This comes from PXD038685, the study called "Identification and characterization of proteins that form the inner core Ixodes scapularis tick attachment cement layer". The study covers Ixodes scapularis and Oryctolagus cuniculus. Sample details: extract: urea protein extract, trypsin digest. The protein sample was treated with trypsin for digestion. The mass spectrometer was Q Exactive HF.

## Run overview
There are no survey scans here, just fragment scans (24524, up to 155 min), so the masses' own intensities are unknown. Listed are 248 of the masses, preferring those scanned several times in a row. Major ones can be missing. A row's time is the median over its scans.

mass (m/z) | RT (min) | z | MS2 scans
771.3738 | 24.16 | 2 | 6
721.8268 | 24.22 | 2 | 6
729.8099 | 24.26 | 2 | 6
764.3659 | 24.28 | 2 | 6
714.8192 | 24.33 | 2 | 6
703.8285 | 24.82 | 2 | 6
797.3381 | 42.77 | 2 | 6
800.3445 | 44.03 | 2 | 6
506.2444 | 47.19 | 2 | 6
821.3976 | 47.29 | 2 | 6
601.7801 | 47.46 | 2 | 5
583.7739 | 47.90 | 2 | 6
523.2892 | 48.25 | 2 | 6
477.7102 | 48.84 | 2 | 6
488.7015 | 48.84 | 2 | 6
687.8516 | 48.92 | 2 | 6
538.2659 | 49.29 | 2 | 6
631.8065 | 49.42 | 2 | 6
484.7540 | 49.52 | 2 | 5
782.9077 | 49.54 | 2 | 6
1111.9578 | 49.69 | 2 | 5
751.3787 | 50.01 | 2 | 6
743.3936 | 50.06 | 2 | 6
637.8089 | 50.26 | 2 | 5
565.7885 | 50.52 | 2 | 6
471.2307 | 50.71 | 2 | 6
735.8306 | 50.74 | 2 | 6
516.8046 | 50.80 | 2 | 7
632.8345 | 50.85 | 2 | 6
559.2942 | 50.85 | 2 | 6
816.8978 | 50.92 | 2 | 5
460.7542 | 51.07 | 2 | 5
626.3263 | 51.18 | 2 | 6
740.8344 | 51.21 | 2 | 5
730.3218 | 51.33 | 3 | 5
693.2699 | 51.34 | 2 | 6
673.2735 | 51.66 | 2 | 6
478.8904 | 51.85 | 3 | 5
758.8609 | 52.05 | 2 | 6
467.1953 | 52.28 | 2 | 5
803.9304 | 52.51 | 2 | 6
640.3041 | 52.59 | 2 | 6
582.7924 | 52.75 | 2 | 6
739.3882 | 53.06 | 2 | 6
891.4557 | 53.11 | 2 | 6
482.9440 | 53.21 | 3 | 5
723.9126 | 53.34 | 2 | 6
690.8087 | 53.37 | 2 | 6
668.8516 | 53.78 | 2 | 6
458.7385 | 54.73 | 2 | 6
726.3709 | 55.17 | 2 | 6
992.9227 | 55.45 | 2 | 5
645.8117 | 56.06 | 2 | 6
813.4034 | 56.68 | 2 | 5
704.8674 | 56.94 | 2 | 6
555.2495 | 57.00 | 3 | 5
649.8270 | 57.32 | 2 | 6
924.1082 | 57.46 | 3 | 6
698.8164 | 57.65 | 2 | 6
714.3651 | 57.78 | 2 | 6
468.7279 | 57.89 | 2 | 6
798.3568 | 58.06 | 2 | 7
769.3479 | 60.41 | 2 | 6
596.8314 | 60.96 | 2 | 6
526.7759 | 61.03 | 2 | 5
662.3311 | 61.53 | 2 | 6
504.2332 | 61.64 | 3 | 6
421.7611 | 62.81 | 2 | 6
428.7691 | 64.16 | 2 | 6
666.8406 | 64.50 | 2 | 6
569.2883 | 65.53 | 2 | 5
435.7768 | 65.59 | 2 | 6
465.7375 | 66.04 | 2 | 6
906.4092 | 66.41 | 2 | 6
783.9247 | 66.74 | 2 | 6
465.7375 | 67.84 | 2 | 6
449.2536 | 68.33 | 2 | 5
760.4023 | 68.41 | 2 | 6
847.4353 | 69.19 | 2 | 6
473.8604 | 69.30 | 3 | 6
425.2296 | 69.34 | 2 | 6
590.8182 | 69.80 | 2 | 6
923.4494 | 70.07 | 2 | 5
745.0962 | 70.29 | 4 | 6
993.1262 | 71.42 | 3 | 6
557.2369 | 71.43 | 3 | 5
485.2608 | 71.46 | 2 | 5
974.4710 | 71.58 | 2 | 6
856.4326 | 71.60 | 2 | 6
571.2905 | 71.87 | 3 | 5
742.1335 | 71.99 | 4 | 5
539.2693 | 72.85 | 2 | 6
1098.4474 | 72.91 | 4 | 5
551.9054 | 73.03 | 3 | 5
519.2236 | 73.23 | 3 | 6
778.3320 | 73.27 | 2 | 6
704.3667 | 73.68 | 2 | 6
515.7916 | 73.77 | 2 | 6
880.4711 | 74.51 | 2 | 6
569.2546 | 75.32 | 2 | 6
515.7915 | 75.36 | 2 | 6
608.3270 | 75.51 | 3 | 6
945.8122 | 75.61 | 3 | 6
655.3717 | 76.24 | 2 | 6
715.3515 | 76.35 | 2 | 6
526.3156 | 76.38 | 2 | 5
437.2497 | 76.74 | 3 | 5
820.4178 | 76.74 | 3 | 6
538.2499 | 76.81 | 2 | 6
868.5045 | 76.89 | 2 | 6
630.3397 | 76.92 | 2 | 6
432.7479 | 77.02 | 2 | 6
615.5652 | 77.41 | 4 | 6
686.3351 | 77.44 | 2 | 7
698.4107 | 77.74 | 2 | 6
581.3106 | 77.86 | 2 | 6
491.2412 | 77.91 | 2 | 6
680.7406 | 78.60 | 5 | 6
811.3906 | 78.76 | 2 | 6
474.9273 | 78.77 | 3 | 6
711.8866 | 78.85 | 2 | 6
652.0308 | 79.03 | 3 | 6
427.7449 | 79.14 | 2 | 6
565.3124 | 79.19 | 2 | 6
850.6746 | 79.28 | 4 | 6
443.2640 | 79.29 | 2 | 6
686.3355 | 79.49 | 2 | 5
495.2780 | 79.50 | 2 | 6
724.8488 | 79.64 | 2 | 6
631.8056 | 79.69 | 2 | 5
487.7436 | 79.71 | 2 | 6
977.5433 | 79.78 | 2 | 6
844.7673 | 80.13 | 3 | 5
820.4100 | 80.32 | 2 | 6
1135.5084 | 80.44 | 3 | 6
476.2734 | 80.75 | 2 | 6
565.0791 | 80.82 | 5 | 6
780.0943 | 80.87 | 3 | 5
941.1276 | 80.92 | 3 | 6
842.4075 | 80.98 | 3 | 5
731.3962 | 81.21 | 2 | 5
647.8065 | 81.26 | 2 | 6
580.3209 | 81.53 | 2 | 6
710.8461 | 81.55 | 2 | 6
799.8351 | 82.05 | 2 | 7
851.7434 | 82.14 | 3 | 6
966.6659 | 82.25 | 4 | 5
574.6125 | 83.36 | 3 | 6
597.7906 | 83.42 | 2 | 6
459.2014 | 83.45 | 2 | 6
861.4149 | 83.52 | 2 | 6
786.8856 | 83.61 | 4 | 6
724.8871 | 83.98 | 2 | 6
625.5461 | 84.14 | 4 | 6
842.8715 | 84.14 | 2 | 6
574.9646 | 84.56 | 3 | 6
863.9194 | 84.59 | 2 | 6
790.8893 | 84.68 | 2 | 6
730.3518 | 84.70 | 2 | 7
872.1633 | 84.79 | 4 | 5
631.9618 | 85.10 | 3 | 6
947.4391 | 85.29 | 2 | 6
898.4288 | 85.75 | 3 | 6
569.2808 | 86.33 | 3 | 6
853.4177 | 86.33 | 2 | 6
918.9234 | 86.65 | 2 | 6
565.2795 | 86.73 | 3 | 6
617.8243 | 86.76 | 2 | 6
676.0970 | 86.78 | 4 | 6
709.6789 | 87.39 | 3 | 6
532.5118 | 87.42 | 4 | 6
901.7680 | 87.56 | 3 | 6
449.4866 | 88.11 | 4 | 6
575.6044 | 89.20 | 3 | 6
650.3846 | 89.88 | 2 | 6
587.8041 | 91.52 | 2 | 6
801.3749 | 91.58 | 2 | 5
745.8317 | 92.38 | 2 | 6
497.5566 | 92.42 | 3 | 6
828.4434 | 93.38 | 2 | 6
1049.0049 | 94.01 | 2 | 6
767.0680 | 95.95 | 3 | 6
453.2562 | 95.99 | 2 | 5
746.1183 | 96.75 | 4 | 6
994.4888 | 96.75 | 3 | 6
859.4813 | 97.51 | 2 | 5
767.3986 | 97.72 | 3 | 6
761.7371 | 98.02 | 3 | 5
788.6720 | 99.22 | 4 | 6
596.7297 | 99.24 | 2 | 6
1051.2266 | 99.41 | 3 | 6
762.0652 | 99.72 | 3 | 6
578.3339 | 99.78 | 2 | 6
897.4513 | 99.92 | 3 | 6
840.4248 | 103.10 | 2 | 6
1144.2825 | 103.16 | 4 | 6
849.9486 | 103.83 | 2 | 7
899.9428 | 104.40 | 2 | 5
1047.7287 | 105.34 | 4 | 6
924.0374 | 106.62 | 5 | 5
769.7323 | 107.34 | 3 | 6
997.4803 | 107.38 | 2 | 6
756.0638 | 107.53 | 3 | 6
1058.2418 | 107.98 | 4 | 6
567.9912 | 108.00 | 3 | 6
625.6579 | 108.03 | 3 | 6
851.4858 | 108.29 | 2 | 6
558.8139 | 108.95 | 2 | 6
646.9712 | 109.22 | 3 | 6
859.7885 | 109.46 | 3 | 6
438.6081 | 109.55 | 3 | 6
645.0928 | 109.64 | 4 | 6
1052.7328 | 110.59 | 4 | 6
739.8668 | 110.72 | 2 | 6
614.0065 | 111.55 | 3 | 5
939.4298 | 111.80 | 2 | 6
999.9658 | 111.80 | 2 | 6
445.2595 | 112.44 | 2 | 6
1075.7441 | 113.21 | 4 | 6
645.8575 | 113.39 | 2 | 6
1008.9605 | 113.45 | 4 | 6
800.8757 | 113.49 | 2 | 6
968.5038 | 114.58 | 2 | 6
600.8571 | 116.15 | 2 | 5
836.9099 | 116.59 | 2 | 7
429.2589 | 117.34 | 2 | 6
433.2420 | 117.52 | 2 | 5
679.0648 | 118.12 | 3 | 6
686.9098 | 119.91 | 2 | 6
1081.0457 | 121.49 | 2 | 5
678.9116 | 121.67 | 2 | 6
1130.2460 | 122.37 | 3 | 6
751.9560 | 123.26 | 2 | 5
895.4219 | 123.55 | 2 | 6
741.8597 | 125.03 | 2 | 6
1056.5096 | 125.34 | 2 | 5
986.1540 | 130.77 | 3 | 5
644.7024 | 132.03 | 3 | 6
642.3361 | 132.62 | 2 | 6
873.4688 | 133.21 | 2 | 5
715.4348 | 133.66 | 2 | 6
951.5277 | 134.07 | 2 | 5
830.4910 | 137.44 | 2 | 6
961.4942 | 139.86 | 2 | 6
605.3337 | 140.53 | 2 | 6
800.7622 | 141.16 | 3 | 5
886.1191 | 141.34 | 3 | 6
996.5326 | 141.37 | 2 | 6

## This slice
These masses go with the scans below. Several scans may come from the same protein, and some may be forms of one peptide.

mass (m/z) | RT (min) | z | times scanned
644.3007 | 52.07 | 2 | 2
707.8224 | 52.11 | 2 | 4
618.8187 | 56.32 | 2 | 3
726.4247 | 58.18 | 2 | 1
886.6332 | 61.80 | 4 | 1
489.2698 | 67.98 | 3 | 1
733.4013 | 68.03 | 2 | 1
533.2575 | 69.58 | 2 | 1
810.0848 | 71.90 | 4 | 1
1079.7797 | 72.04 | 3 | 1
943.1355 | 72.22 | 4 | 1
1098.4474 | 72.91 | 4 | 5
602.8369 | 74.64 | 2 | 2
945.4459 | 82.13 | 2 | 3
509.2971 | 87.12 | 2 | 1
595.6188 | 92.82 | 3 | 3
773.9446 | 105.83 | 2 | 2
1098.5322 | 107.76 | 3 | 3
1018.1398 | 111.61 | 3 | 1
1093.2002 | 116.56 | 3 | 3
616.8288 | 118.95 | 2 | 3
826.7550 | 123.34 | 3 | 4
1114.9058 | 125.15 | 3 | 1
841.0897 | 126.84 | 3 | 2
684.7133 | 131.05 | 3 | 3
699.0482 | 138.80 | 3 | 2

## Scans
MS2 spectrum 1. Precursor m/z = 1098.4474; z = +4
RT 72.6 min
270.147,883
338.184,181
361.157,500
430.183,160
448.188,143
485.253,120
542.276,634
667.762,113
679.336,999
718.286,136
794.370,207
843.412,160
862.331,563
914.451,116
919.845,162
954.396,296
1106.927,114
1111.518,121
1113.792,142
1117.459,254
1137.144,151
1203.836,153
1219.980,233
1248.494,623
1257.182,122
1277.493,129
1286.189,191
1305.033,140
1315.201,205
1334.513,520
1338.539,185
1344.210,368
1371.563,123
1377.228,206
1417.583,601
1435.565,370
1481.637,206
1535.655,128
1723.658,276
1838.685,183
Explained peaks:
338.184  y(2)
485.253  y(3)
542.276  y(4)
679.336  y(5)
794.370  y(6)
954.396  y(7)
1117.459  y(8)
1277.493  y(9)
1334.513  y(10)
667.762  y(10)^2+
1435.565  y(11)
718.286  y(11)^2+
1723.658  y(13)
862.331  y(13)^2+
1838.685  y(14)
919.845  y(14)^2+
1106.927  y(17)^2+
1219.980  y(19)^2+
1248.494  y(20)^2+
1305.033  y(21)^2+
1417.583  y(23)^2+
1481.637  y(24)^2+
1137.144  y(28)^3+
1203.836  y(30)^3+
1257.182  y(31)^3+
1286.189  y(32)^3+
1315.201  y(33)^3+
1344.210  y(34)^3+
1377.228  y(35)^3+
361.157  b(3)
448.188  b(4)
430.183  b(4)-H2O
Call: TC[Carbamidomethyl]VSSSC[Carbamidomethyl]AEATC[Carbamidomethyl]DKPQIGPEC[Carbamidomethyl]TLDC[Carbamidomethyl]QTGC[Carbamidomethyl]YC[Carbamidomethyl]DHGFYR
How sure: 0.99
Protein: Secreted cysteine rich protein, putative (IscW_ISCW012259, B7QA07)

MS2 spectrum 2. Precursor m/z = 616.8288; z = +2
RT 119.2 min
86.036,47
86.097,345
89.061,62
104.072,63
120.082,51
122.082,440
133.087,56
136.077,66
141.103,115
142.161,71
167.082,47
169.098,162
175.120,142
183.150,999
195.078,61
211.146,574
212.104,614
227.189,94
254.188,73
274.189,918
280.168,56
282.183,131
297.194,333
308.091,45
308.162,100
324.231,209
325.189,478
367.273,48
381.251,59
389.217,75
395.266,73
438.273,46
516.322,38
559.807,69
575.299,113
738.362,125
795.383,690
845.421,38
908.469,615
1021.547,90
Explained peaks:
175.120  y(1)
274.189  y(2)
389.217  y(3)
575.299  y(4)
738.362  y(5)
795.383  y(6)
908.469  y(7)
1021.547  y(8)
559.807  y(9)^2+
212.104  b(2)
325.189  b(3)
438.273  b(4)
297.194  a(3)
183.150  internal-PI-CO
211.146  internal-PI
324.231  internal-PIL
381.251  internal-PILG
86.097  Imm-L/I
136.077  Imm-Y
Call: [Carbamyl]-APILGYWDVR
How sure: 0.85
Protein: Glutathione S-transferase (8030724, B7PSJ8)

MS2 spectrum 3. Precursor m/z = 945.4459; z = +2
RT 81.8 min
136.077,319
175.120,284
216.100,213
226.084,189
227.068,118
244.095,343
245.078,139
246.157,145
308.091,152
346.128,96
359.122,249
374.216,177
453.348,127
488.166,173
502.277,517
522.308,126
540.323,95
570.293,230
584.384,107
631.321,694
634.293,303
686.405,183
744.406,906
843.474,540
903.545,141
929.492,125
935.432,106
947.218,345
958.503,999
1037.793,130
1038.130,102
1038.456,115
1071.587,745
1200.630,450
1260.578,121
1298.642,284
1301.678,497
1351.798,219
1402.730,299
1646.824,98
Explained peaks:
175.120  y(1)
246.157  y(2)
374.216  y(3)
502.277  y(4)
631.321  y(5)
744.406  y(6)
843.474  y(7)
958.503  y(8)
1071.587  y(9)
1200.630  y(10)
1301.678  y(11)
1402.730  y(12)
244.095  b(2)
359.122  b(3)
488.166  b(4)
226.084  b(2)-H2O
227.068  b(2)-NH3
216.100  a(2)
245.078  internal-ED
346.128  internal-DET
Call: NEDETTELDVLEQQAR
How sure: 0.99
Protein: Glutathione S-transferase (8030724, B7PSJ8)

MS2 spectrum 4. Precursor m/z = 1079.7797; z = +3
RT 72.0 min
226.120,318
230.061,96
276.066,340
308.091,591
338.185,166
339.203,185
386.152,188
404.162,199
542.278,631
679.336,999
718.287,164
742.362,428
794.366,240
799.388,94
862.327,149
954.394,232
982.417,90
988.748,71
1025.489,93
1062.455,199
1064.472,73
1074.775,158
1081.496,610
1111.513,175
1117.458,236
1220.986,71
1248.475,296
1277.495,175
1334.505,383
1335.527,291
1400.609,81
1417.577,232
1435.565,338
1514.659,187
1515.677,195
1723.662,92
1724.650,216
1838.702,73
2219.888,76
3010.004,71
Against scan 1, the neutral mass is about 1153.44 Da lighter. The peaks in common include that scan's y(10), y(11), y(11)^2+, y(13), y(13)^2+, y(14), y(20)^2+ and y(23)^2+.
Explained peaks:
338.185  y(2)
542.278  y(4)
679.336  y(5)
794.366  y(6)
954.394  y(7)
1117.458  y(8)
1277.495  y(9)
1334.505  y(10)
1435.565  y(11)
718.287  y(11)^2+
1723.662  y(13)
862.327  y(13)^2+
1838.702  y(14)
1248.475  y(20)^2+
1417.577  y(23)^2+
276.066  b(2)
404.162  b(3)
742.362  b(6)
799.388  b(7)
1025.489  b(9)
1514.659  b(13)
386.152  b(3)-H2O
226.120  internal-PQ
339.203  internal-PQI
Call: C[Carbamidomethyl]DKPQIGPEC[Carbamidomethyl]TLDC[Carbamidomethyl]QTGC[Carbamidomethyl]YC[Carbamidomethyl]DHGFYR
How sure: 0.99
Protein: Secreted cysteine rich protein, putative (IscW_ISCW012259, B7QA07)

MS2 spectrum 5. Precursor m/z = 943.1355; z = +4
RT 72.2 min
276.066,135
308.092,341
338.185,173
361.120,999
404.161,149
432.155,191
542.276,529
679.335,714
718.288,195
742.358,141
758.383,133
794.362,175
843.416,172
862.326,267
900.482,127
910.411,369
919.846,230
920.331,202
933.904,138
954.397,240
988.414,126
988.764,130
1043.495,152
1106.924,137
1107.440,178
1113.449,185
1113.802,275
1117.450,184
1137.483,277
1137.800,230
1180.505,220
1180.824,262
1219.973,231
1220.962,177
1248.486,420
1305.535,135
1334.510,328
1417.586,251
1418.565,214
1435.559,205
Against scan 4, the neutral mass is about 532.20 Da heavier. Shared peaks include that scan's y(7), y(8), y(10), y(11), y(11)^2+, y(13)^2+, y(20)^2+ and y(23)^2+.
Explained peaks:
338.185  y(2)
542.276  y(4)
679.335  y(5)
794.362  y(6)
954.397  y(7)
1117.450  y(8)
1334.510  y(10)
1435.559  y(11)
718.288  y(11)^2+
862.326  y(13)^2+
919.846  y(14)^2+
1106.924  y(17)^2+
1219.973  y(19)^2+
1248.486  y(20)^2+
1417.586  y(23)^2+
1113.449  y(27)^3+
361.120  b(3)
432.155  b(4)
404.161  a(4)
276.066  internal-C[Carbamidomethyl]D
Call: C[Carbamidomethyl]AEATC[Carbamidomethyl]DKPQIGPEC[Carbamidomethyl]TLDC[Carbamidomethyl]QTGC[Carbamidomethyl]YC[Carbamidomethyl]DHGFYR
How sure: 0.99
Protein: Secreted cysteine rich protein, putative (IscW_ISCW012259, B7QA07)

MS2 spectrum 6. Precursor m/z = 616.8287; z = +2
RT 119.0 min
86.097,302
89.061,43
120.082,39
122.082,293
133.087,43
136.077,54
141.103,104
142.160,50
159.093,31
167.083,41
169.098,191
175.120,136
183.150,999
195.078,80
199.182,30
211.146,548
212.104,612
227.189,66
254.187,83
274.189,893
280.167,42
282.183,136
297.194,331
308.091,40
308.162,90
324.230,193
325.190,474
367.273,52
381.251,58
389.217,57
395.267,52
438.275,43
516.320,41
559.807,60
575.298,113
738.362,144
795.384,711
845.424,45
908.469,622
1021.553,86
Same precursor as scan 2 and at about the same time. Shared peaks include that scan's y(2), y(3), y(4), y(5), y(6), y(7), y(8) and y(9)^2+.
Explained peaks:
175.120  y(1)
274.189  y(2)
389.217  y(3)
575.298  y(4)
738.362  y(5)
795.384  y(6)
908.469  y(7)
1021.553  y(8)
559.807  y(9)^2+
212.104  b(2)
325.190  b(3)
438.275  b(4)
297.194  a(3)
183.150  internal-PI-CO
211.146  internal-PI
324.230  internal-PIL
381.251  internal-PILG
86.097  Imm-L/I
136.077  Imm-Y
159.093  Imm-W
Call: [Carbamyl]-APILGYWDVR
How sure: 0.85
Protein: Glutathione S-transferase (8030724, B7PSJ8)

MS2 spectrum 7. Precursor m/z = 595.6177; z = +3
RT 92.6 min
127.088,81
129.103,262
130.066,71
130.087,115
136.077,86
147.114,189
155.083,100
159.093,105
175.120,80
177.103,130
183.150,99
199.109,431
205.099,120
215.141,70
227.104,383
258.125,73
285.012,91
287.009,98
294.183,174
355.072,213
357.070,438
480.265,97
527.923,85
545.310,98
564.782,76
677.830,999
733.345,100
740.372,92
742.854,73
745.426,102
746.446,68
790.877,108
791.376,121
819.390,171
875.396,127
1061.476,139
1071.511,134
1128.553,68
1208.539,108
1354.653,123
Explained peaks:
147.114  y(1)
294.183  y(2)
480.265  y(3)
1128.553  y(8)
564.782  y(8)^2+
1354.653  y(10)
677.830  y(10)^2+
790.877  y(12)^2+
819.390  y(13)^2+
205.099  b(2)
129.103  y(1)-H2O
130.087  y(1)-NH3
733.345  y(11)-H2O^2+
177.103  a(2)
127.088  internal-GP-CO
155.083  internal-GP
199.109  internal-PE-CO
227.104  internal-PE
159.093  Imm-W
791.376  y(12)^2+ isotope
Call: FGPEPEFSREEWFK
How sure: 0.99
Protein: Glutathione S-transferase (8030724, B7PSJ8)

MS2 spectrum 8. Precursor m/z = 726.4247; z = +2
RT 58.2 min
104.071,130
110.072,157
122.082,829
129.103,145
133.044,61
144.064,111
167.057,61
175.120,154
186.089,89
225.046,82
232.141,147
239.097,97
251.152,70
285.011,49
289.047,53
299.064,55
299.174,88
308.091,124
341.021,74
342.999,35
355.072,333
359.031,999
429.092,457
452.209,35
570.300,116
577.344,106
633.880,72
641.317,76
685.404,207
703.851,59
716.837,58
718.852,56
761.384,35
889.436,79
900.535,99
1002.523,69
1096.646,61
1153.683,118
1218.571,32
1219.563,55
Explained peaks:
175.120  y(1)
685.404  y(7)
900.535  y(9)
1096.646  y(11)
1153.683  y(12)
577.344  y(12)^2+
633.880  y(13)^2+
186.089  b(2)
299.174  b(3)
Call: NALGPVSKPIGAATR
How sure: 0.90
Protein: Microtubule-binding protein, putative (8051589, B7PPL3)

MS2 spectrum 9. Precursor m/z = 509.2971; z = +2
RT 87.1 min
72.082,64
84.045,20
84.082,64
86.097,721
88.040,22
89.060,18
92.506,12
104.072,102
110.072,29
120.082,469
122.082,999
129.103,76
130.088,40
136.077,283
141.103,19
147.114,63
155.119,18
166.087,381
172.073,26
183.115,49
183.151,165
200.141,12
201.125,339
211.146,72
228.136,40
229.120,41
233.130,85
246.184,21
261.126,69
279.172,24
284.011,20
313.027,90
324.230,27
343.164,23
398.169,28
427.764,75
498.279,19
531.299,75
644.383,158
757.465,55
Explained peaks:
147.114  y(1)
246.184  y(2)
531.299  y(5)
644.383  y(6)
757.465  y(7)
427.764  y(8)^2+
261.126  b(2)
129.103  y(1)-H2O
130.088  y(1)-NH3
233.130  a(2)
324.230  internal-PIL
72.082  Imm-V
84.082  Imm-K-NH3
86.097  Imm-L/I
136.077  Imm-Y
Call: YPILGPMVK
How sure: 0.99
Protein: Glutathione S-transferase (8030724, B7PSJ8)

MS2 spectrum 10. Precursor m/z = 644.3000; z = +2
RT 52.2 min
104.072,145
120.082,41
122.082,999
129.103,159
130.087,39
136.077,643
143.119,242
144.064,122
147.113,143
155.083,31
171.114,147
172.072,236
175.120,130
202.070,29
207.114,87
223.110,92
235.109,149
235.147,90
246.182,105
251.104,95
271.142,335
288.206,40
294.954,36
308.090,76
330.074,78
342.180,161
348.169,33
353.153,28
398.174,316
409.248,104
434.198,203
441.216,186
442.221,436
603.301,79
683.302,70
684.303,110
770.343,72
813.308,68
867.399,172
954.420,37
Explained peaks:
175.120  y(1)
683.302  y(5)
770.343  y(6)
867.399  y(7)
434.198  y(7)^2+
954.420  y(8)
171.114  b(2)
143.119  a(2)
136.077  Imm-Y
Call: AVYSPSYEESR
How sure: 0.99
Protein: Glutathione S-transferase (8030724, B7PSJ8)

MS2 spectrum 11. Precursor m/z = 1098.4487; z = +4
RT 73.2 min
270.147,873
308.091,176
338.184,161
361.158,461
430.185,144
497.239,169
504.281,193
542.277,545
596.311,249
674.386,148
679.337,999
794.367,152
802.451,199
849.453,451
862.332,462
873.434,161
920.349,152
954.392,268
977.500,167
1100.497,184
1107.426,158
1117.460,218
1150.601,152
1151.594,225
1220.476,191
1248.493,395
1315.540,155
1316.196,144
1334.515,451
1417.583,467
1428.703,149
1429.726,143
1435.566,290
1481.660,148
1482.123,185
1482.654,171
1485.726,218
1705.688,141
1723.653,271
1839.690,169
The same precursor as scan 1. The peaks in common include scan 1's y(7), y(8), y(10), y(11), y(13), y(13)^2+, y(20)^2+ and y(23)^2+.
Explained peaks:
338.184  y(2)
542.277  y(4)
679.337  y(5)
794.367  y(6)
954.392  y(7)
1117.460  y(8)
1334.515  y(10)
1435.566  y(11)
1723.653  y(13)
862.332  y(13)^2+
1248.493  y(20)^2+
1417.583  y(23)^2+
361.158  b(3)
Call: TC[Carbamidomethyl]VSSSC[Carbamidomethyl]AEATC[Carbamidomethyl]DKPQIGPEC[Carbamidomethyl]TLDC[Carbamidomethyl]QTGC[Carbamidomethyl]YC[Carbamidomethyl]DHGFYR
How sure: 0.90
Protein: Secreted cysteine rich protein, putative (IscW_ISCW012259, B7QA07)

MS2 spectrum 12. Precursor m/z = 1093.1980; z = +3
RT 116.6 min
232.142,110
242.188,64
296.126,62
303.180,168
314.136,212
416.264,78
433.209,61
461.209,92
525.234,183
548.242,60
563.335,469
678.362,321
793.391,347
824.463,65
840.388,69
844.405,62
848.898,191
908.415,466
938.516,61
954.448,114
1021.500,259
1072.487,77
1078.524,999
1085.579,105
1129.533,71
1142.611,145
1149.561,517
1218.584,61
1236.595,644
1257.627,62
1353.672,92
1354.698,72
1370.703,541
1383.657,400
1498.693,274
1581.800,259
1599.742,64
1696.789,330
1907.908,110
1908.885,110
Explained peaks:
232.142  y(2)
303.180  y(3)
416.264  y(4)
563.335  y(5)
678.362  y(6)
793.391  y(7)
908.415  y(8)
1021.500  y(9)
1078.524  y(10)
1149.561  y(11)
1236.595  y(12)
1383.657  y(13)
1498.693  y(14)
1599.742  y(15)
1696.789  y(16)
848.898  y(16)^2+
954.448  y(18)^2+
242.188  b(2)
938.516  b(9)
1085.579  b(10)
1142.611  b(11)
1370.703  b(13)
1581.800  b(15)
1218.584  y(12)-H2O
840.388  y(16)-NH3^2+
1353.672  b(13)-NH3
296.126  internal-PTD-H2O
314.136  internal-PTD
461.209  internal-PTDF
525.234  internal-PNPTD
548.242  internal-PTDFS
Call: LKGPPPSFNFGPMPNPTDFSAGLDDDFLAGR
How sure: 0.99
Protein: Secreted salivary gland peptide, putative (8023768, B7P2T1)

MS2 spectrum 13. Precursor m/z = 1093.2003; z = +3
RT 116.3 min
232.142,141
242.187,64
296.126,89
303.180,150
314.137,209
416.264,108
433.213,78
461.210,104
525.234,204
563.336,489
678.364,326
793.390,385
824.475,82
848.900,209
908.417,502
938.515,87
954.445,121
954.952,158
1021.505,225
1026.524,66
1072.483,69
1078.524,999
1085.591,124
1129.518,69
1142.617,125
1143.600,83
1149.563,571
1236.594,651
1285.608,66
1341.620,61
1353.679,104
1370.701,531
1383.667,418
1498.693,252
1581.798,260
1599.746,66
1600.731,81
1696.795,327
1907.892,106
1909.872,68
Same precursor as scan 12 and at about the same time. Shared peaks include that scan's y(11), y(12), y(13), y(14), y(15), y(16), y(16)^2+ and y(18)^2+.
Explained peaks:
232.142  y(2)
303.180  y(3)
416.264  y(4)
563.336  y(5)
678.364  y(6)
793.390  y(7)
908.417  y(8)
1021.505  y(9)
1078.524  y(10)
1149.563  y(11)
1236.594  y(12)
1383.667  y(13)
1498.693  y(14)
1599.746  y(15)
1696.795  y(16)
848.900  y(16)^2+
1907.892  y(18)
954.445  y(18)^2+
242.187  b(2)
824.475  b(8)
938.515  b(9)
1085.591  b(10)
1142.617  b(11)
1370.701  b(13)
1581.798  b(15)
1353.679  b(13)-NH3
296.126  internal-PTD-H2O
314.137  internal-PTD
461.210  internal-PTDF
525.234  internal-PNPTD
954.952  y(18)^2+ isotope
Call: LKGPPPSFNFGPMPNPTDFSAGLDDDFLAGR
How sure: 0.99
Protein: Secreted salivary gland peptide, putative (8023768, B7P2T1)

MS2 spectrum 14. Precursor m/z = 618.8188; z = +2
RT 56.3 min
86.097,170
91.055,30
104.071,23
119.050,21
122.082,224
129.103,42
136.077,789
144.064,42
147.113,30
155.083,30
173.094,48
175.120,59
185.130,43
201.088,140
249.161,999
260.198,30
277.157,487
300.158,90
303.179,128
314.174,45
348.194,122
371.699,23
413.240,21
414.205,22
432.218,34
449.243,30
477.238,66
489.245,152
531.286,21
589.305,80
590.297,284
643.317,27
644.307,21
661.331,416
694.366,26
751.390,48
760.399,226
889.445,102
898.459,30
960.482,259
Explained peaks:
175.120  y(1)
303.179  y(2)
489.245  y(4)
590.297  y(5)
661.331  y(6)
760.399  y(7)
889.445  y(8)
960.482  y(9)
277.157  b(2)
348.194  b(3)
477.238  b(4)
643.317  y(6)-H2O
644.307  y(6)-NH3
371.699  y(7)-H2O^2+
249.161  a(2)
449.243  a(4)
155.083  internal-AT-H2O
173.094  internal-AT
185.130  internal-LA
201.088  internal-AE
300.158  internal-AEV
314.174  internal-LAE
413.240  internal-LAEV
86.097  Imm-L/I
136.077  Imm-Y
Call: YLAEVATGEQR
How sure: 0.99
Protein: 14-3-3 protein zeta (A0A4D5RBY2)

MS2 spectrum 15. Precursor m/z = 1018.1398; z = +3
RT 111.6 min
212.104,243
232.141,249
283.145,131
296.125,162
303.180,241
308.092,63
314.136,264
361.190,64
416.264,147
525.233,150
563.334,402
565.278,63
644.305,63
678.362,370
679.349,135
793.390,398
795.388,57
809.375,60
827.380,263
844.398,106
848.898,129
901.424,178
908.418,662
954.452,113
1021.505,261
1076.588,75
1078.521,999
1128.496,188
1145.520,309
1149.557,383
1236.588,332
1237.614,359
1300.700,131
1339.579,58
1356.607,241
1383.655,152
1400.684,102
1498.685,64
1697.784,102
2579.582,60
Against scan 12, this peptide measures about 225.17 Da lighter. Recurring here: scan 12's y(9), y(10), y(11), y(12), y(13), y(14), y(16)^2+ and y(18)^2+. Moved by the same mass: scan 12's b(13) to 1145.520 (b(11) here), b(15) to 1356.607 (b(13) here).
Explained peaks:
232.141  y(2)
303.180  y(3)
416.264  y(4)
563.334  y(5)
678.362  y(6)
793.390  y(7)
908.418  y(8)
1021.505  y(9)
1078.521  y(10)
1149.557  y(11)
1236.588  y(12)
1383.655  y(13)
1498.685  y(14)
848.898  y(16)^2+
954.452  y(18)^2+
844.398  b(8)
901.424  b(9)
1145.520  b(11)
1356.607  b(13)
565.278  b(6)-H2O
827.380  b(8)-NH3
1128.496  b(11)-NH3
1339.579  b(13)-NH3
212.104  internal-PN
296.125  internal-PTD-H2O
314.136  internal-PTD
525.233  internal-PNPTD
Call: GPPPSFNFGPM[Oxidation]PNPTDFSAGLDDDFLAGR
How sure: 0.99
Protein: Secreted salivary gland peptide, putative (8023768, B7P2T1)

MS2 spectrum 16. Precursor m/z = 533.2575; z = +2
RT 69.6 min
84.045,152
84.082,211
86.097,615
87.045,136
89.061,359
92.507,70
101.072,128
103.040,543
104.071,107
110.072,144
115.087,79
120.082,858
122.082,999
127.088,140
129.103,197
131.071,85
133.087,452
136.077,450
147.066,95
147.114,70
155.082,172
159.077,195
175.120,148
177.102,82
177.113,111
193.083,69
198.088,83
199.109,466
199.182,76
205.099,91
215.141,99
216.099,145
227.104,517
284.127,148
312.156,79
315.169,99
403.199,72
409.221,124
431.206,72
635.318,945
Against scan 7, this peptide measures about 719.33 Da lighter. Shared peaks include scan 7's b(2). Moved by the same mass, divided by the ion's charge: that scan's y(8) to 409.221 (y(3) here), y(10) to 635.318 (y(5) here), y(12)^2+ to 431.206 (y(7)^2+ here).
Explained peaks:
175.120  y(1)
409.221  y(3)
635.318  y(5)
431.206  y(7)^2+
205.099  b(2)
177.102  a(2)
284.127  internal-GPE
84.045  Imm-E-H2O
120.082  Imm-F
Call: FGPEPEFSR
How sure: 0.98
Protein: Glutathione S-transferase (8030724, B7PSJ8)

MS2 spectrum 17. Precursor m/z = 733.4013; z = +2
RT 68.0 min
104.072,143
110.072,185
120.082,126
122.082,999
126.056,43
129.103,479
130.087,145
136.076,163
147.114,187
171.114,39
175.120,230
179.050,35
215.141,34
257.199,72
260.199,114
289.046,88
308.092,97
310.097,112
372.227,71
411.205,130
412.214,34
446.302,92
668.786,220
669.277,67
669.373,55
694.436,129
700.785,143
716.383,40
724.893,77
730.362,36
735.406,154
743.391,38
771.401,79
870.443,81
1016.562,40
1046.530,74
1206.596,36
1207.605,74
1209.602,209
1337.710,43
Explained peaks:
147.114  y(1)
260.199  y(2)
446.302  y(4)
1046.530  y(9)
1209.602  y(10)
1337.710  y(11)
257.199  b(2)
1206.596  b(10)
129.103  y(1)-H2O
130.087  y(1)-NH3
724.893  parent-NH3^2+
136.076  Imm-Y
Call: KKYEDNLESVLK
How sure: 0.99
Protein: Glutathione S-transferase (8030724, B7PSJ8)

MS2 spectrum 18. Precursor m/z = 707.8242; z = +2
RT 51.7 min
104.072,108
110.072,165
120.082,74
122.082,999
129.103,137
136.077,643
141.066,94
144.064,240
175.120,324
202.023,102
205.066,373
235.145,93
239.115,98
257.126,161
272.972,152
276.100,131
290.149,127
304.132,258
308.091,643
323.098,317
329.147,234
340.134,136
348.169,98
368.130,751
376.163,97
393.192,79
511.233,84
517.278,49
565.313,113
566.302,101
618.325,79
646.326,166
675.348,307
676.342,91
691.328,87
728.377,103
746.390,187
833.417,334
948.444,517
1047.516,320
Explained peaks:
175.120  y(1)
290.149  y(2)
517.278  y(4)
618.325  y(5)
675.348  y(6)
746.390  y(7)
833.417  y(8)
948.444  y(9)
1047.516  y(10)
205.066  b(2)
368.130  b(3)
728.377  y(7)-H2O
141.066  b(2)-CH4SO
304.132  b(3)-CH4SO
340.134  a(3)
136.077  Imm-Y
Call: M[Oxidation]GYVDSAGTNIDR
How sure: 0.99
Protein: Secreted salivary gland peptide, putative (8023768, B7P2T1)

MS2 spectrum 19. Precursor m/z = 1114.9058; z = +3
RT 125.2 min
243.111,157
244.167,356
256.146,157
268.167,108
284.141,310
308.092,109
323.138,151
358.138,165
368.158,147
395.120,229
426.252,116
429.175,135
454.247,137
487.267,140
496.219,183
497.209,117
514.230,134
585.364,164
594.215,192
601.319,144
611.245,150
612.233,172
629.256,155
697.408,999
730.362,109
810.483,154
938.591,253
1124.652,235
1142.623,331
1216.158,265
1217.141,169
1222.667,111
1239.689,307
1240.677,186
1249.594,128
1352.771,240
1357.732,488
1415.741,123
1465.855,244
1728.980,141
Explained peaks:
244.167  y(2)
487.267  y(4)
697.408  y(6)
810.483  y(7)
938.591  y(8)
1124.652  y(10)
1239.689  y(11)
1352.771  y(12)
1465.855  y(13)
1142.623  y(20)^2+
1216.158  y(21)^2+
1357.732  y(23)^2+
514.230  b(5)
629.256  b(6)
1222.667  y(11)-NH3
368.158  b(4)-H2O
496.219  b(5)-H2O
497.209  b(5)-NH3
611.245  b(6)-H2O
612.233  b(6)-NH3
243.111  internal-NQ
256.146  internal-PW-CO
268.167  internal-PLG
284.141  internal-PW
358.138  internal-NQD
429.175  internal-ANQD
454.247  internal-PLGW
601.319  internal-PWFGI
730.362  internal-PWFGIE
Call: EAANQDPWFGIEQEYVLLDADKIPLGWPK
How sure: 0.90
Protein: Uncharacterized protein (A0A1S4L0Q9)

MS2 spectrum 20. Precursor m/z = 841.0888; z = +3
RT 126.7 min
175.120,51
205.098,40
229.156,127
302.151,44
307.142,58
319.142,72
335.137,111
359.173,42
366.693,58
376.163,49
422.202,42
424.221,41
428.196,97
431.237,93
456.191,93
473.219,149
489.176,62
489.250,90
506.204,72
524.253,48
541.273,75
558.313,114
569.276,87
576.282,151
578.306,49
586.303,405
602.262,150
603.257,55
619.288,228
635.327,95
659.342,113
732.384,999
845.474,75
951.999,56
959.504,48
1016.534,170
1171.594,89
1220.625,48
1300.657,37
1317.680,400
Explained peaks:
175.120  y(1)
431.237  y(5)
578.306  y(6)
635.327  y(7)
732.384  y(8)
366.693  y(8)^2+
845.474  y(9)
959.504  y(10)
1016.534  y(11)
1220.625  y(13)
1317.680  y(14)
659.342  y(14)^2+
951.999  y(20)^2+
335.137  b(3)
506.204  b(5)
619.288  b(6)
1300.657  y(14)-NH3
489.176  b(5)-NH3
602.262  b(6)-NH3
307.142  a(3)
205.098  internal-GF
302.151  internal-PGF
319.142  internal-FGN
359.173  internal-PGFG
376.163  internal-GFGN
473.219  internal-PGFGN
586.303  internal-PGFGNL
Call: [Carbamyl]-SGFGNLPGFGNLPGFGNLPGFGGAAR
How sure: 0.70
Protein: Secreted salivary gland peptide, putative (8023768, B7P2T1), if the peptide is right

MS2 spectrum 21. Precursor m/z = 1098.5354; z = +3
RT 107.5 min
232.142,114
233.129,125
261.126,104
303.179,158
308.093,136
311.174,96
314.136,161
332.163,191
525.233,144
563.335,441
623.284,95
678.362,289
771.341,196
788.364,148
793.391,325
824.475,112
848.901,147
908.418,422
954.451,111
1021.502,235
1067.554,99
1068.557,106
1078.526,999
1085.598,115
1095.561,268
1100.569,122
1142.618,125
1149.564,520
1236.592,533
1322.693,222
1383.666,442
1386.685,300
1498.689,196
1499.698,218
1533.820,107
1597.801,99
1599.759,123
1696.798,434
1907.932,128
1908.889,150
Relative to scan 13, the neutral mass is about 16.01 Da heavier. Recurring here: scan 13's y(11), y(12), y(13), y(14), y(15), y(16), y(16)^2+ and y(18)^2+. Moved by the same mass: scan 13's b(13) to 1386.685, b(15) to 1597.801.
Explained peaks:
232.142  y(2)
303.179  y(3)
563.335  y(5)
678.362  y(6)
793.391  y(7)
908.418  y(8)
1021.502  y(9)
1078.526  y(10)
1149.564  y(11)
1236.592  y(12)
1383.666  y(13)
1498.689  y(14)
1599.759  y(15)
1696.798  y(16)
848.901  y(16)^2+
954.451  y(18)^2+
824.475  b(8)
1085.598  b(10)
1142.618  b(11)
1386.685  b(13)
1597.801  b(15)
1068.557  b(10)-NH3
1322.693  b(13)-CH4SO
314.136  internal-PTD
332.163  internal-PSF
525.233  internal-PNPTD
1499.698  y(14) isotope
Call: LKGPPPSFNFGPM[Oxidation]PNPTDFSAGLDDDFLAGR
How sure: 0.99
Protein: Secreted salivary gland peptide, putative (8023768, B7P2T1)

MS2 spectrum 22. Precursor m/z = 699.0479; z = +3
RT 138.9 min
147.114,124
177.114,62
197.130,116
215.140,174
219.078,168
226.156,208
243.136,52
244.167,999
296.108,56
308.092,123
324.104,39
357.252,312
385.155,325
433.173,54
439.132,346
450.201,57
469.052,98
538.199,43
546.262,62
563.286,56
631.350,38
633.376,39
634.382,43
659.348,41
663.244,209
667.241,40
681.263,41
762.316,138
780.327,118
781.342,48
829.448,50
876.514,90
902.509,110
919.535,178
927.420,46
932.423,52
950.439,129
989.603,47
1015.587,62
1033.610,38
Explained peaks:
147.114  y(1)
244.167  y(2)
357.252  y(3)
919.535  y(7)
243.136  b(2)
681.263  b(5)
780.327  b(6)
950.439  b(8)
226.156  y(2)-H2O
902.509  y(7)-NH3
1015.587  y(8)-NH3
385.155  b(3)-H2O
663.244  b(5)-H2O
762.316  b(6)-H2O
932.423  b(8)-H2O
215.140  a(2)
296.108  internal-C[Carbamidomethyl]Y-CO
324.104  internal-C[Carbamidomethyl]Y
439.132  internal-C[Carbamidomethyl]YD
450.201  internal-DK[Carbamyl]Y
538.199  internal-C[Carbamidomethyl]YDV
563.286  internal-LDK[Carbamyl]Y
Call: EIC[Carbamidomethyl]YDVLGLLDK[Carbamyl]YLIPK
How sure: 0.90
Protein: 14-3-3 protein zeta (A0A4D5RBY2)

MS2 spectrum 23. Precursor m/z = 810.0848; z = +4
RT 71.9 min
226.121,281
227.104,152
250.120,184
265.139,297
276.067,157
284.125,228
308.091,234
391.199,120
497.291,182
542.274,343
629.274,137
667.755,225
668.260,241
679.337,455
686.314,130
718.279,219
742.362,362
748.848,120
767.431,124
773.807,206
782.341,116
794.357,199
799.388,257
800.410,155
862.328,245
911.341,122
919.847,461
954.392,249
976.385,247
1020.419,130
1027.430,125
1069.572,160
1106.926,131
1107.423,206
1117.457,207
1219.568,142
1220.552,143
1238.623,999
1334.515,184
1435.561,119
Same neutral mass as scan 4, in a different charge state and at about the same time. Shared peaks include that scan's y(5), y(6), y(7), y(8), y(10), y(11), y(11)^2+ and y(13)^2+.
Explained peaks:
542.274  y(4)
679.337  y(5)
794.357  y(6)
954.392  y(7)
1117.457  y(8)
1334.515  y(10)
667.755  y(10)^2+
1435.561  y(11)
718.279  y(11)^2+
862.328  y(13)^2+
919.847  y(14)^2+
976.385  y(15)^2+
1106.926  y(17)^2+
276.067  b(2)
629.274  b(5)
742.362  b(6)
799.388  b(7)
773.807  y(12)-NH3^2+
911.341  y(14)-NH3^2+
226.121  internal-PQ
227.104  internal-PE
284.125  internal-GPE
668.260  y(10)^2+ isotope
1107.423  y(17)^2+ isotope
Call: C[Carbamidomethyl]DKPQIGPEC[Carbamidomethyl]TLDC[Carbamidomethyl]QTGC[Carbamidomethyl]YC[Carbamidomethyl]DHGFYR
How sure: 0.99
Protein: Secreted cysteine rich protein, putative (IscW_ISCW012259, B7QA07)

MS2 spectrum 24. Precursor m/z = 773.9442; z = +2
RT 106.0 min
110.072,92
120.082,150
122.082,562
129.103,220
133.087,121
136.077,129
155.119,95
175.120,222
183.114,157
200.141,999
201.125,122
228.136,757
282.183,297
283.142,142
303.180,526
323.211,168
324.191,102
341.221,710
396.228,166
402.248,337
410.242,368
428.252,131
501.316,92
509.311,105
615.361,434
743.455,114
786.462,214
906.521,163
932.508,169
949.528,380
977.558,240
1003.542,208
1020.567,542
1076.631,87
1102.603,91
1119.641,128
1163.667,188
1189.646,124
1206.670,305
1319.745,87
Explained peaks:
175.120  y(1)
303.180  y(3)
402.248  y(4)
501.316  y(5)
615.361  y(6)
786.462  y(7)
949.528  y(8)
1020.567  y(9)
1119.641  y(10)
1206.670  y(11)
1319.745  y(12)
228.136  b(2)
341.221  b(3)
428.252  b(4)
1003.542  y(9)-NH3
1102.603  y(10)-NH3
1189.646  y(11)-NH3
323.211  b(3)-H2O
324.191  b(3)-NH3
410.242  b(4)-H2O
509.311  b(5)-H2O
200.141  a(2)
183.114  internal-LS-H2O
201.125  internal-LS
136.077  Imm-Y
Call: NLLSVAYK[Carbamyl]NVVGAR
How sure: 0.90
Protein: 14-3-3 protein zeta (A0A4D5RBY2)

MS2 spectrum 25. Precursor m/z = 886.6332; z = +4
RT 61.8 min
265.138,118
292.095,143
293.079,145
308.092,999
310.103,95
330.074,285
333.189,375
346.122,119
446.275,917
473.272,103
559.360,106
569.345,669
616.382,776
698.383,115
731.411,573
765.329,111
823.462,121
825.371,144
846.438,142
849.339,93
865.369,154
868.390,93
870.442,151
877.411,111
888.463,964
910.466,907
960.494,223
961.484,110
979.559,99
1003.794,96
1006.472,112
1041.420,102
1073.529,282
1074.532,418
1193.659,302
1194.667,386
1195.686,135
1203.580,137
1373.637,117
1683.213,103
Explained peaks:
333.189  y(3)
446.275  y(4)
559.360  y(5)
616.382  y(6)
731.411  y(7)
846.438  y(8)
1074.532  y(10)
1203.580  y(11)
310.103  b(3)-NH3
1041.420  b(19)-NH3^2+
Call: NPDGSTTHM[Oxidation]ESSSWGHSHFNQENNDDGIITGR
How sure: 0.85
Protein: Secreted salivary gland peptide, putative (8023768, B7P2T1)

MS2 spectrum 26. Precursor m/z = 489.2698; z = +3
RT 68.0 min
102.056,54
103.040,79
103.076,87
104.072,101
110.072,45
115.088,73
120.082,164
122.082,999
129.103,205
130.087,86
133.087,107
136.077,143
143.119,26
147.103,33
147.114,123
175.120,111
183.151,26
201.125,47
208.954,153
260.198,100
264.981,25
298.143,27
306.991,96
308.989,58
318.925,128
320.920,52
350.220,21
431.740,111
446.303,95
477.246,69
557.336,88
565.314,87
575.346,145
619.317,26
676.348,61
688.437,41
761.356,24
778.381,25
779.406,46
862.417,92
Same neutral mass as scan 17, in a different charge state and at about the same time. Shared peaks include that scan's y(1), y(2) and y(4).
Explained peaks:
147.114  y(1)
260.198  y(2)
446.303  y(4)
575.346  y(5)
688.437  y(6)
129.103  b(2)^2+
778.381  b(6)
130.087  y(1)-NH3
557.336  y(5)-H2O
761.356  b(6)-NH3
102.056  Imm-E
136.077  Imm-Y
Call: KKYEDNLESVLK
How sure: 0.99
Protein: Glutathione S-transferase (8030724, B7PSJ8)

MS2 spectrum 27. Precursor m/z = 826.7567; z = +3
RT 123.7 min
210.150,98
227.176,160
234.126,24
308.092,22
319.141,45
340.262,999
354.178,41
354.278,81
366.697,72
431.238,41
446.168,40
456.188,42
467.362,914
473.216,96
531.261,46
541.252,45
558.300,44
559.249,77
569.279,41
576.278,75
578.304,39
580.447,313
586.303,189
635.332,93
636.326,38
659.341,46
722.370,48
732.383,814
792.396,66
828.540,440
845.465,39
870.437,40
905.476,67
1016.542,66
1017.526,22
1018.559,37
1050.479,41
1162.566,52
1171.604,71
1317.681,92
Explained peaks:
431.238  y(5)
578.304  y(6)
635.332  y(7)
732.383  y(8)
366.697  y(8)^2+
845.465  y(9)
1016.542  y(11)
1317.681  y(14)
659.341  y(14)^2+
576.278  b(6)
446.168  b(5)-NH3
559.249  b(6)-NH3
319.141  internal-FGN
473.216  internal-PGFGN
586.303  internal-PGFGNL
Call: SGFGNLPGFGNLPGFGNLPGFGGAAR
How sure: 0.90
Protein: Secreted salivary gland peptide, putative (8023768, B7P2T1)

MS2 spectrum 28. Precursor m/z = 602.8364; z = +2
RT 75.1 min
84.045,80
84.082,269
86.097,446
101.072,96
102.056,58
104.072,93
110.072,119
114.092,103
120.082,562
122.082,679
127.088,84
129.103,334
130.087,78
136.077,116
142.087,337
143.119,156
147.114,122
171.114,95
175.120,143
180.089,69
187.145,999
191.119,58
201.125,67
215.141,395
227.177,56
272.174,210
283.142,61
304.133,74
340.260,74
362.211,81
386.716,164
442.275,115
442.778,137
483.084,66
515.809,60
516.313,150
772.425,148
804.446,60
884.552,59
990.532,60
Explained peaks:
147.114  y(1)
772.425  y(7)
386.716  y(7)^2+
990.532  y(9)
215.141  b(2)
362.211  b(3)
129.103  y(1)-H2O
130.087  y(1)-NH3
187.145  a(2)
84.045  Imm-E-H2O
84.082  Imm-K-NH3
86.097  Imm-L/I
102.056  Imm-E
120.082  Imm-F
Call: TIFAPTNEALK
How sure: 0.90
Protein: Putative fasciclin (A0A4D5RVM9)

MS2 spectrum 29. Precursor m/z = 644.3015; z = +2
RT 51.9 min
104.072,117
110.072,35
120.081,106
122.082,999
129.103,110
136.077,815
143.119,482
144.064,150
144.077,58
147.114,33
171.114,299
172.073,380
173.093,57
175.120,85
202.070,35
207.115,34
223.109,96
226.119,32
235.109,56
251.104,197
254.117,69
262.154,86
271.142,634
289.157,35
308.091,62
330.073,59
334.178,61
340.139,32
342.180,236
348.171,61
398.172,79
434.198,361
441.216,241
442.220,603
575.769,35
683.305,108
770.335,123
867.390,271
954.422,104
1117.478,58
The same precursor as scan 10 and at about the same time. Shared peaks include that scan's b(2), y(1), y(5), y(6), y(7), y(7)^2+ and y(8).
Explained peaks:
175.120  y(1)
262.154  y(2)
683.305  y(5)
770.335  y(6)
867.390  y(7)
434.198  y(7)^2+
954.422  y(8)
1117.478  y(9)
171.114  b(2)
334.178  b(3)
143.119  a(2)
136.077  Imm-Y
Call: AVYSPSYEESR
How sure: 0.99
Protein: Glutathione S-transferase (8030724, B7PSJ8)

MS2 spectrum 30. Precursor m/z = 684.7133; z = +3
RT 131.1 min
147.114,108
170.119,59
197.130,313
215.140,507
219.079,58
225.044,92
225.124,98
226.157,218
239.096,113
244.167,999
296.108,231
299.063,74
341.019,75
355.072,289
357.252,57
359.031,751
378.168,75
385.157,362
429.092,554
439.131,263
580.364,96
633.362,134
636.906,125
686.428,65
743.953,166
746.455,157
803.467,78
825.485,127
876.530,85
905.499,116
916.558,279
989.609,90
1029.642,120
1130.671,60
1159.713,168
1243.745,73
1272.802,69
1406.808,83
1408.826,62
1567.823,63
Compared with scan 22, this peptide measures about 43.00 Da lighter. Shared peaks include that scan's y(1), y(2) and y(3). Moved by the same mass: that scan's y(7) to 876.530.
Explained peaks:
147.114  y(1)
244.167  y(2)
357.252  y(3)
876.530  y(7)
989.609  y(8)
1159.713  y(10)
580.364  y(10)^2+
1272.802  y(11)
636.906  y(11)^2+
743.953  y(13)^2+
825.485  y(14)^2+
905.499  y(15)^2+
226.157  y(2)-H2O
225.124  b(2)-H2O
385.157  b(3)-H2O
215.140  a(2)
378.168  internal-YDV
439.131  internal-C[Carbamidomethyl]YD
Call: EIC[Carbamidomethyl]YDVLGLLDKYLIPK
How sure: 0.99
Protein: 14-3-3 protein zeta (A0A4D5RBY2)

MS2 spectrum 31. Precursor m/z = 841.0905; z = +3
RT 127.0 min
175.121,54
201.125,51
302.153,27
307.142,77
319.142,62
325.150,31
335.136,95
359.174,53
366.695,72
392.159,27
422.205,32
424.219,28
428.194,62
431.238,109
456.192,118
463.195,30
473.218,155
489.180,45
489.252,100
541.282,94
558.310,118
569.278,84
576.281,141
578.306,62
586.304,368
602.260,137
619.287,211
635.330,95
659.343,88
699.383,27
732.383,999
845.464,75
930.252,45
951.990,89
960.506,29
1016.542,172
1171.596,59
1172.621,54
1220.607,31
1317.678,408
Explained peaks:
175.121  y(1)
431.238  y(5)
578.306  y(6)
635.330  y(7)
732.383  y(8)
366.695  y(8)^2+
845.464  y(9)
1016.542  y(11)
1317.678  y(14)
659.343  y(14)^2+
951.990  y(20)^2+
335.136  b(3)
392.159  b(4)
619.287  b(6)
489.180  b(5)-NH3
602.260  b(6)-NH3
307.142  a(3)
302.153  internal-PGF
319.142  internal-FGN
359.174  internal-PGFG
473.218  internal-PGFGN
586.304  internal-PGFGNL
Call: [Carbamyl]-SGFGNLPGFGNLPGFGNLPGFGGAAR
How sure: 0.30
Protein: Secreted salivary gland peptide, putative (8023768, B7P2T1), if the peptide is right

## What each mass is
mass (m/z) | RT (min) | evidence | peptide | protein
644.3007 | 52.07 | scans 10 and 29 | AVYSPSYEESR | Glutathione S-transferase (B7PSJ8)
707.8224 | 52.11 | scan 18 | M[Oxidation]GYVDSAGTNIDR | Secreted salivary gland peptide, putative (B7P2T1)
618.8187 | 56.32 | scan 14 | YLAEVATGEQR | 14-3-3 protein zeta (A0A4D5RBY2)
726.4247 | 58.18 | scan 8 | NALGPVSKPIGAATR | Microtubule-binding protein, putative (B7PPL3)
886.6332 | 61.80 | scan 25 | NPDGSTTHM[Oxidation]ESSSWGHSHFNQENNDDGIITGR | Secreted salivary gland peptide, putative (B7P2T1)
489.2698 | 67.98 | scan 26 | KKYEDNLESVLK | Glutathione S-transferase (B7PSJ8)
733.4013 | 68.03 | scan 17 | KKYEDNLESVLK | Glutathione S-transferase (B7PSJ8)
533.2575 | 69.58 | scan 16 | FGPEPEFSR | Glutathione S-transferase (B7PSJ8)
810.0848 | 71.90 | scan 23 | C[Carbamidomethyl]DKPQIGPEC[Carbamidomethyl]TLDC[Carbamidomethyl]QTGC[Carbamidomethyl]YC[Carbamidomethyl]DHGFYR | Secreted cysteine rich protein, putative (B7QA07)
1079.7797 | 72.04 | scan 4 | C[Carbamidomethyl]DKPQIGPEC[Carbamidomethyl]TLDC[Carbamidomethyl]QTGC[Carbamidomethyl]YC[Carbamidomethyl]DHGFYR | Secreted cysteine rich protein, putative (B7QA07)
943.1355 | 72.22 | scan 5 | C[Carbamidomethyl]AEATC[Carbamidomethyl]DKPQIGPEC[Carbamidomethyl]TLDC[Carbamidomethyl]QTGC[Carbamidomethyl]YC[Carbamidomethyl]DHGFYR | Secreted cysteine rich protein, putative (B7QA07)
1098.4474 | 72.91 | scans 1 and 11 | TC[Carbamidomethyl]VSSSC[Carbamidomethyl]AEATC[Carbamidomethyl]DKPQIGPEC[Carbamidomethyl]TLDC[Carbamidomethyl]QTGC[Carbamidomethyl]YC[Carbamidomethyl]DHGFYR | Secreted cysteine rich protein, putative (B7QA07)
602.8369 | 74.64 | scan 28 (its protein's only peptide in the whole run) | TIFAPTNEALK | Putative fasciclin (A0A4D5RVM9) (rests on one peptide)
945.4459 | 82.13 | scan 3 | NEDETTELDVLEQQAR | Glutathione S-transferase (B7PSJ8)
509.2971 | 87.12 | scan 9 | YPILGPMVK | Glutathione S-transferase (B7PSJ8)
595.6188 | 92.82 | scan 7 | FGPEPEFSREEWFK | Glutathione S-transferase (B7PSJ8)
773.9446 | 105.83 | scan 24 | NLLSVAYK[Carbamyl]NVVGAR | 14-3-3 protein zeta (A0A4D5RBY2)
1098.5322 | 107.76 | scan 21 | LKGPPPSFNFGPM[Oxidation]PNPTDFSAGLDDDFLAGR | Secreted salivary gland peptide, putative (B7P2T1)
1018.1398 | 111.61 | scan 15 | GPPPSFNFGPM[Oxidation]PNPTDFSAGLDDDFLAGR | Secreted salivary gland peptide, putative (B7P2T1)
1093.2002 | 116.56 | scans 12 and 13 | LKGPPPSFNFGPMPNPTDFSAGLDDDFLAGR | Secreted salivary gland peptide, putative (B7P2T1)
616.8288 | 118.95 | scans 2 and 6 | [Carbamyl]-APILGYWDVR | Glutathione S-transferase (B7PSJ8)
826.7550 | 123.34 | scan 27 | SGFGNLPGFGNLPGFGNLPGFGGAAR | Secreted salivary gland peptide, putative (B7P2T1)
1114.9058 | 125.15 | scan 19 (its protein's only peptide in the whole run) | EAANQDPWFGIEQEYVLLDADKIPLGWPK | Uncharacterized protein (A0A1S4L0Q9) (rests on one peptide)
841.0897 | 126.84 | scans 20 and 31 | [Carbamyl]-SGFGNLPGFGNLPGFGNLPGFGGAAR (uncertain) | Secreted salivary gland peptide, putative (B7P2T1), if the peptide is right
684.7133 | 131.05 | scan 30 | EIC[Carbamidomethyl]YDVLGLLDKYLIPK | 14-3-3 protein zeta (A0A4D5RBY2)
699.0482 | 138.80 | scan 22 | EIC[Carbamidomethyl]YDVLGLLDK[Carbamyl]YLIPK | 14-3-3 protein zeta (A0A4D5RBY2)

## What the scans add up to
- Scans 1, 4, 5, 11 and 23: 3 peptides of Secreted cysteine rich protein, putative (IscW_ISCW012259, B7QA07). These scans cover residues 42-78 of its 107 residues.
- Scans 2, 3, 6, 7, 9, 10, 16, 17, 26 and 29: 7 peptides of Glutathione S-transferase (8030724, B7PSJ8). These scans cover residues 2-11, 35-48, 90-105, 114-136 and 206-214 of its 220 residues.
- Scans 12, 13, 15, 18, 21, 25 and 27: 5 peptides of Secreted salivary gland peptide, putative (8023768, B7P2T1). These scans cover residues 26-70 and 90-146 of its 151 residues. Scans 20 and 31 may belong here too.
- Scans 14, 22, 24 and 30: 3 peptides of 14-3-3 protein zeta (A0A4D5RBY2). These scans cover residues 46-59, 96-112 and 132-142 of its 249 residues.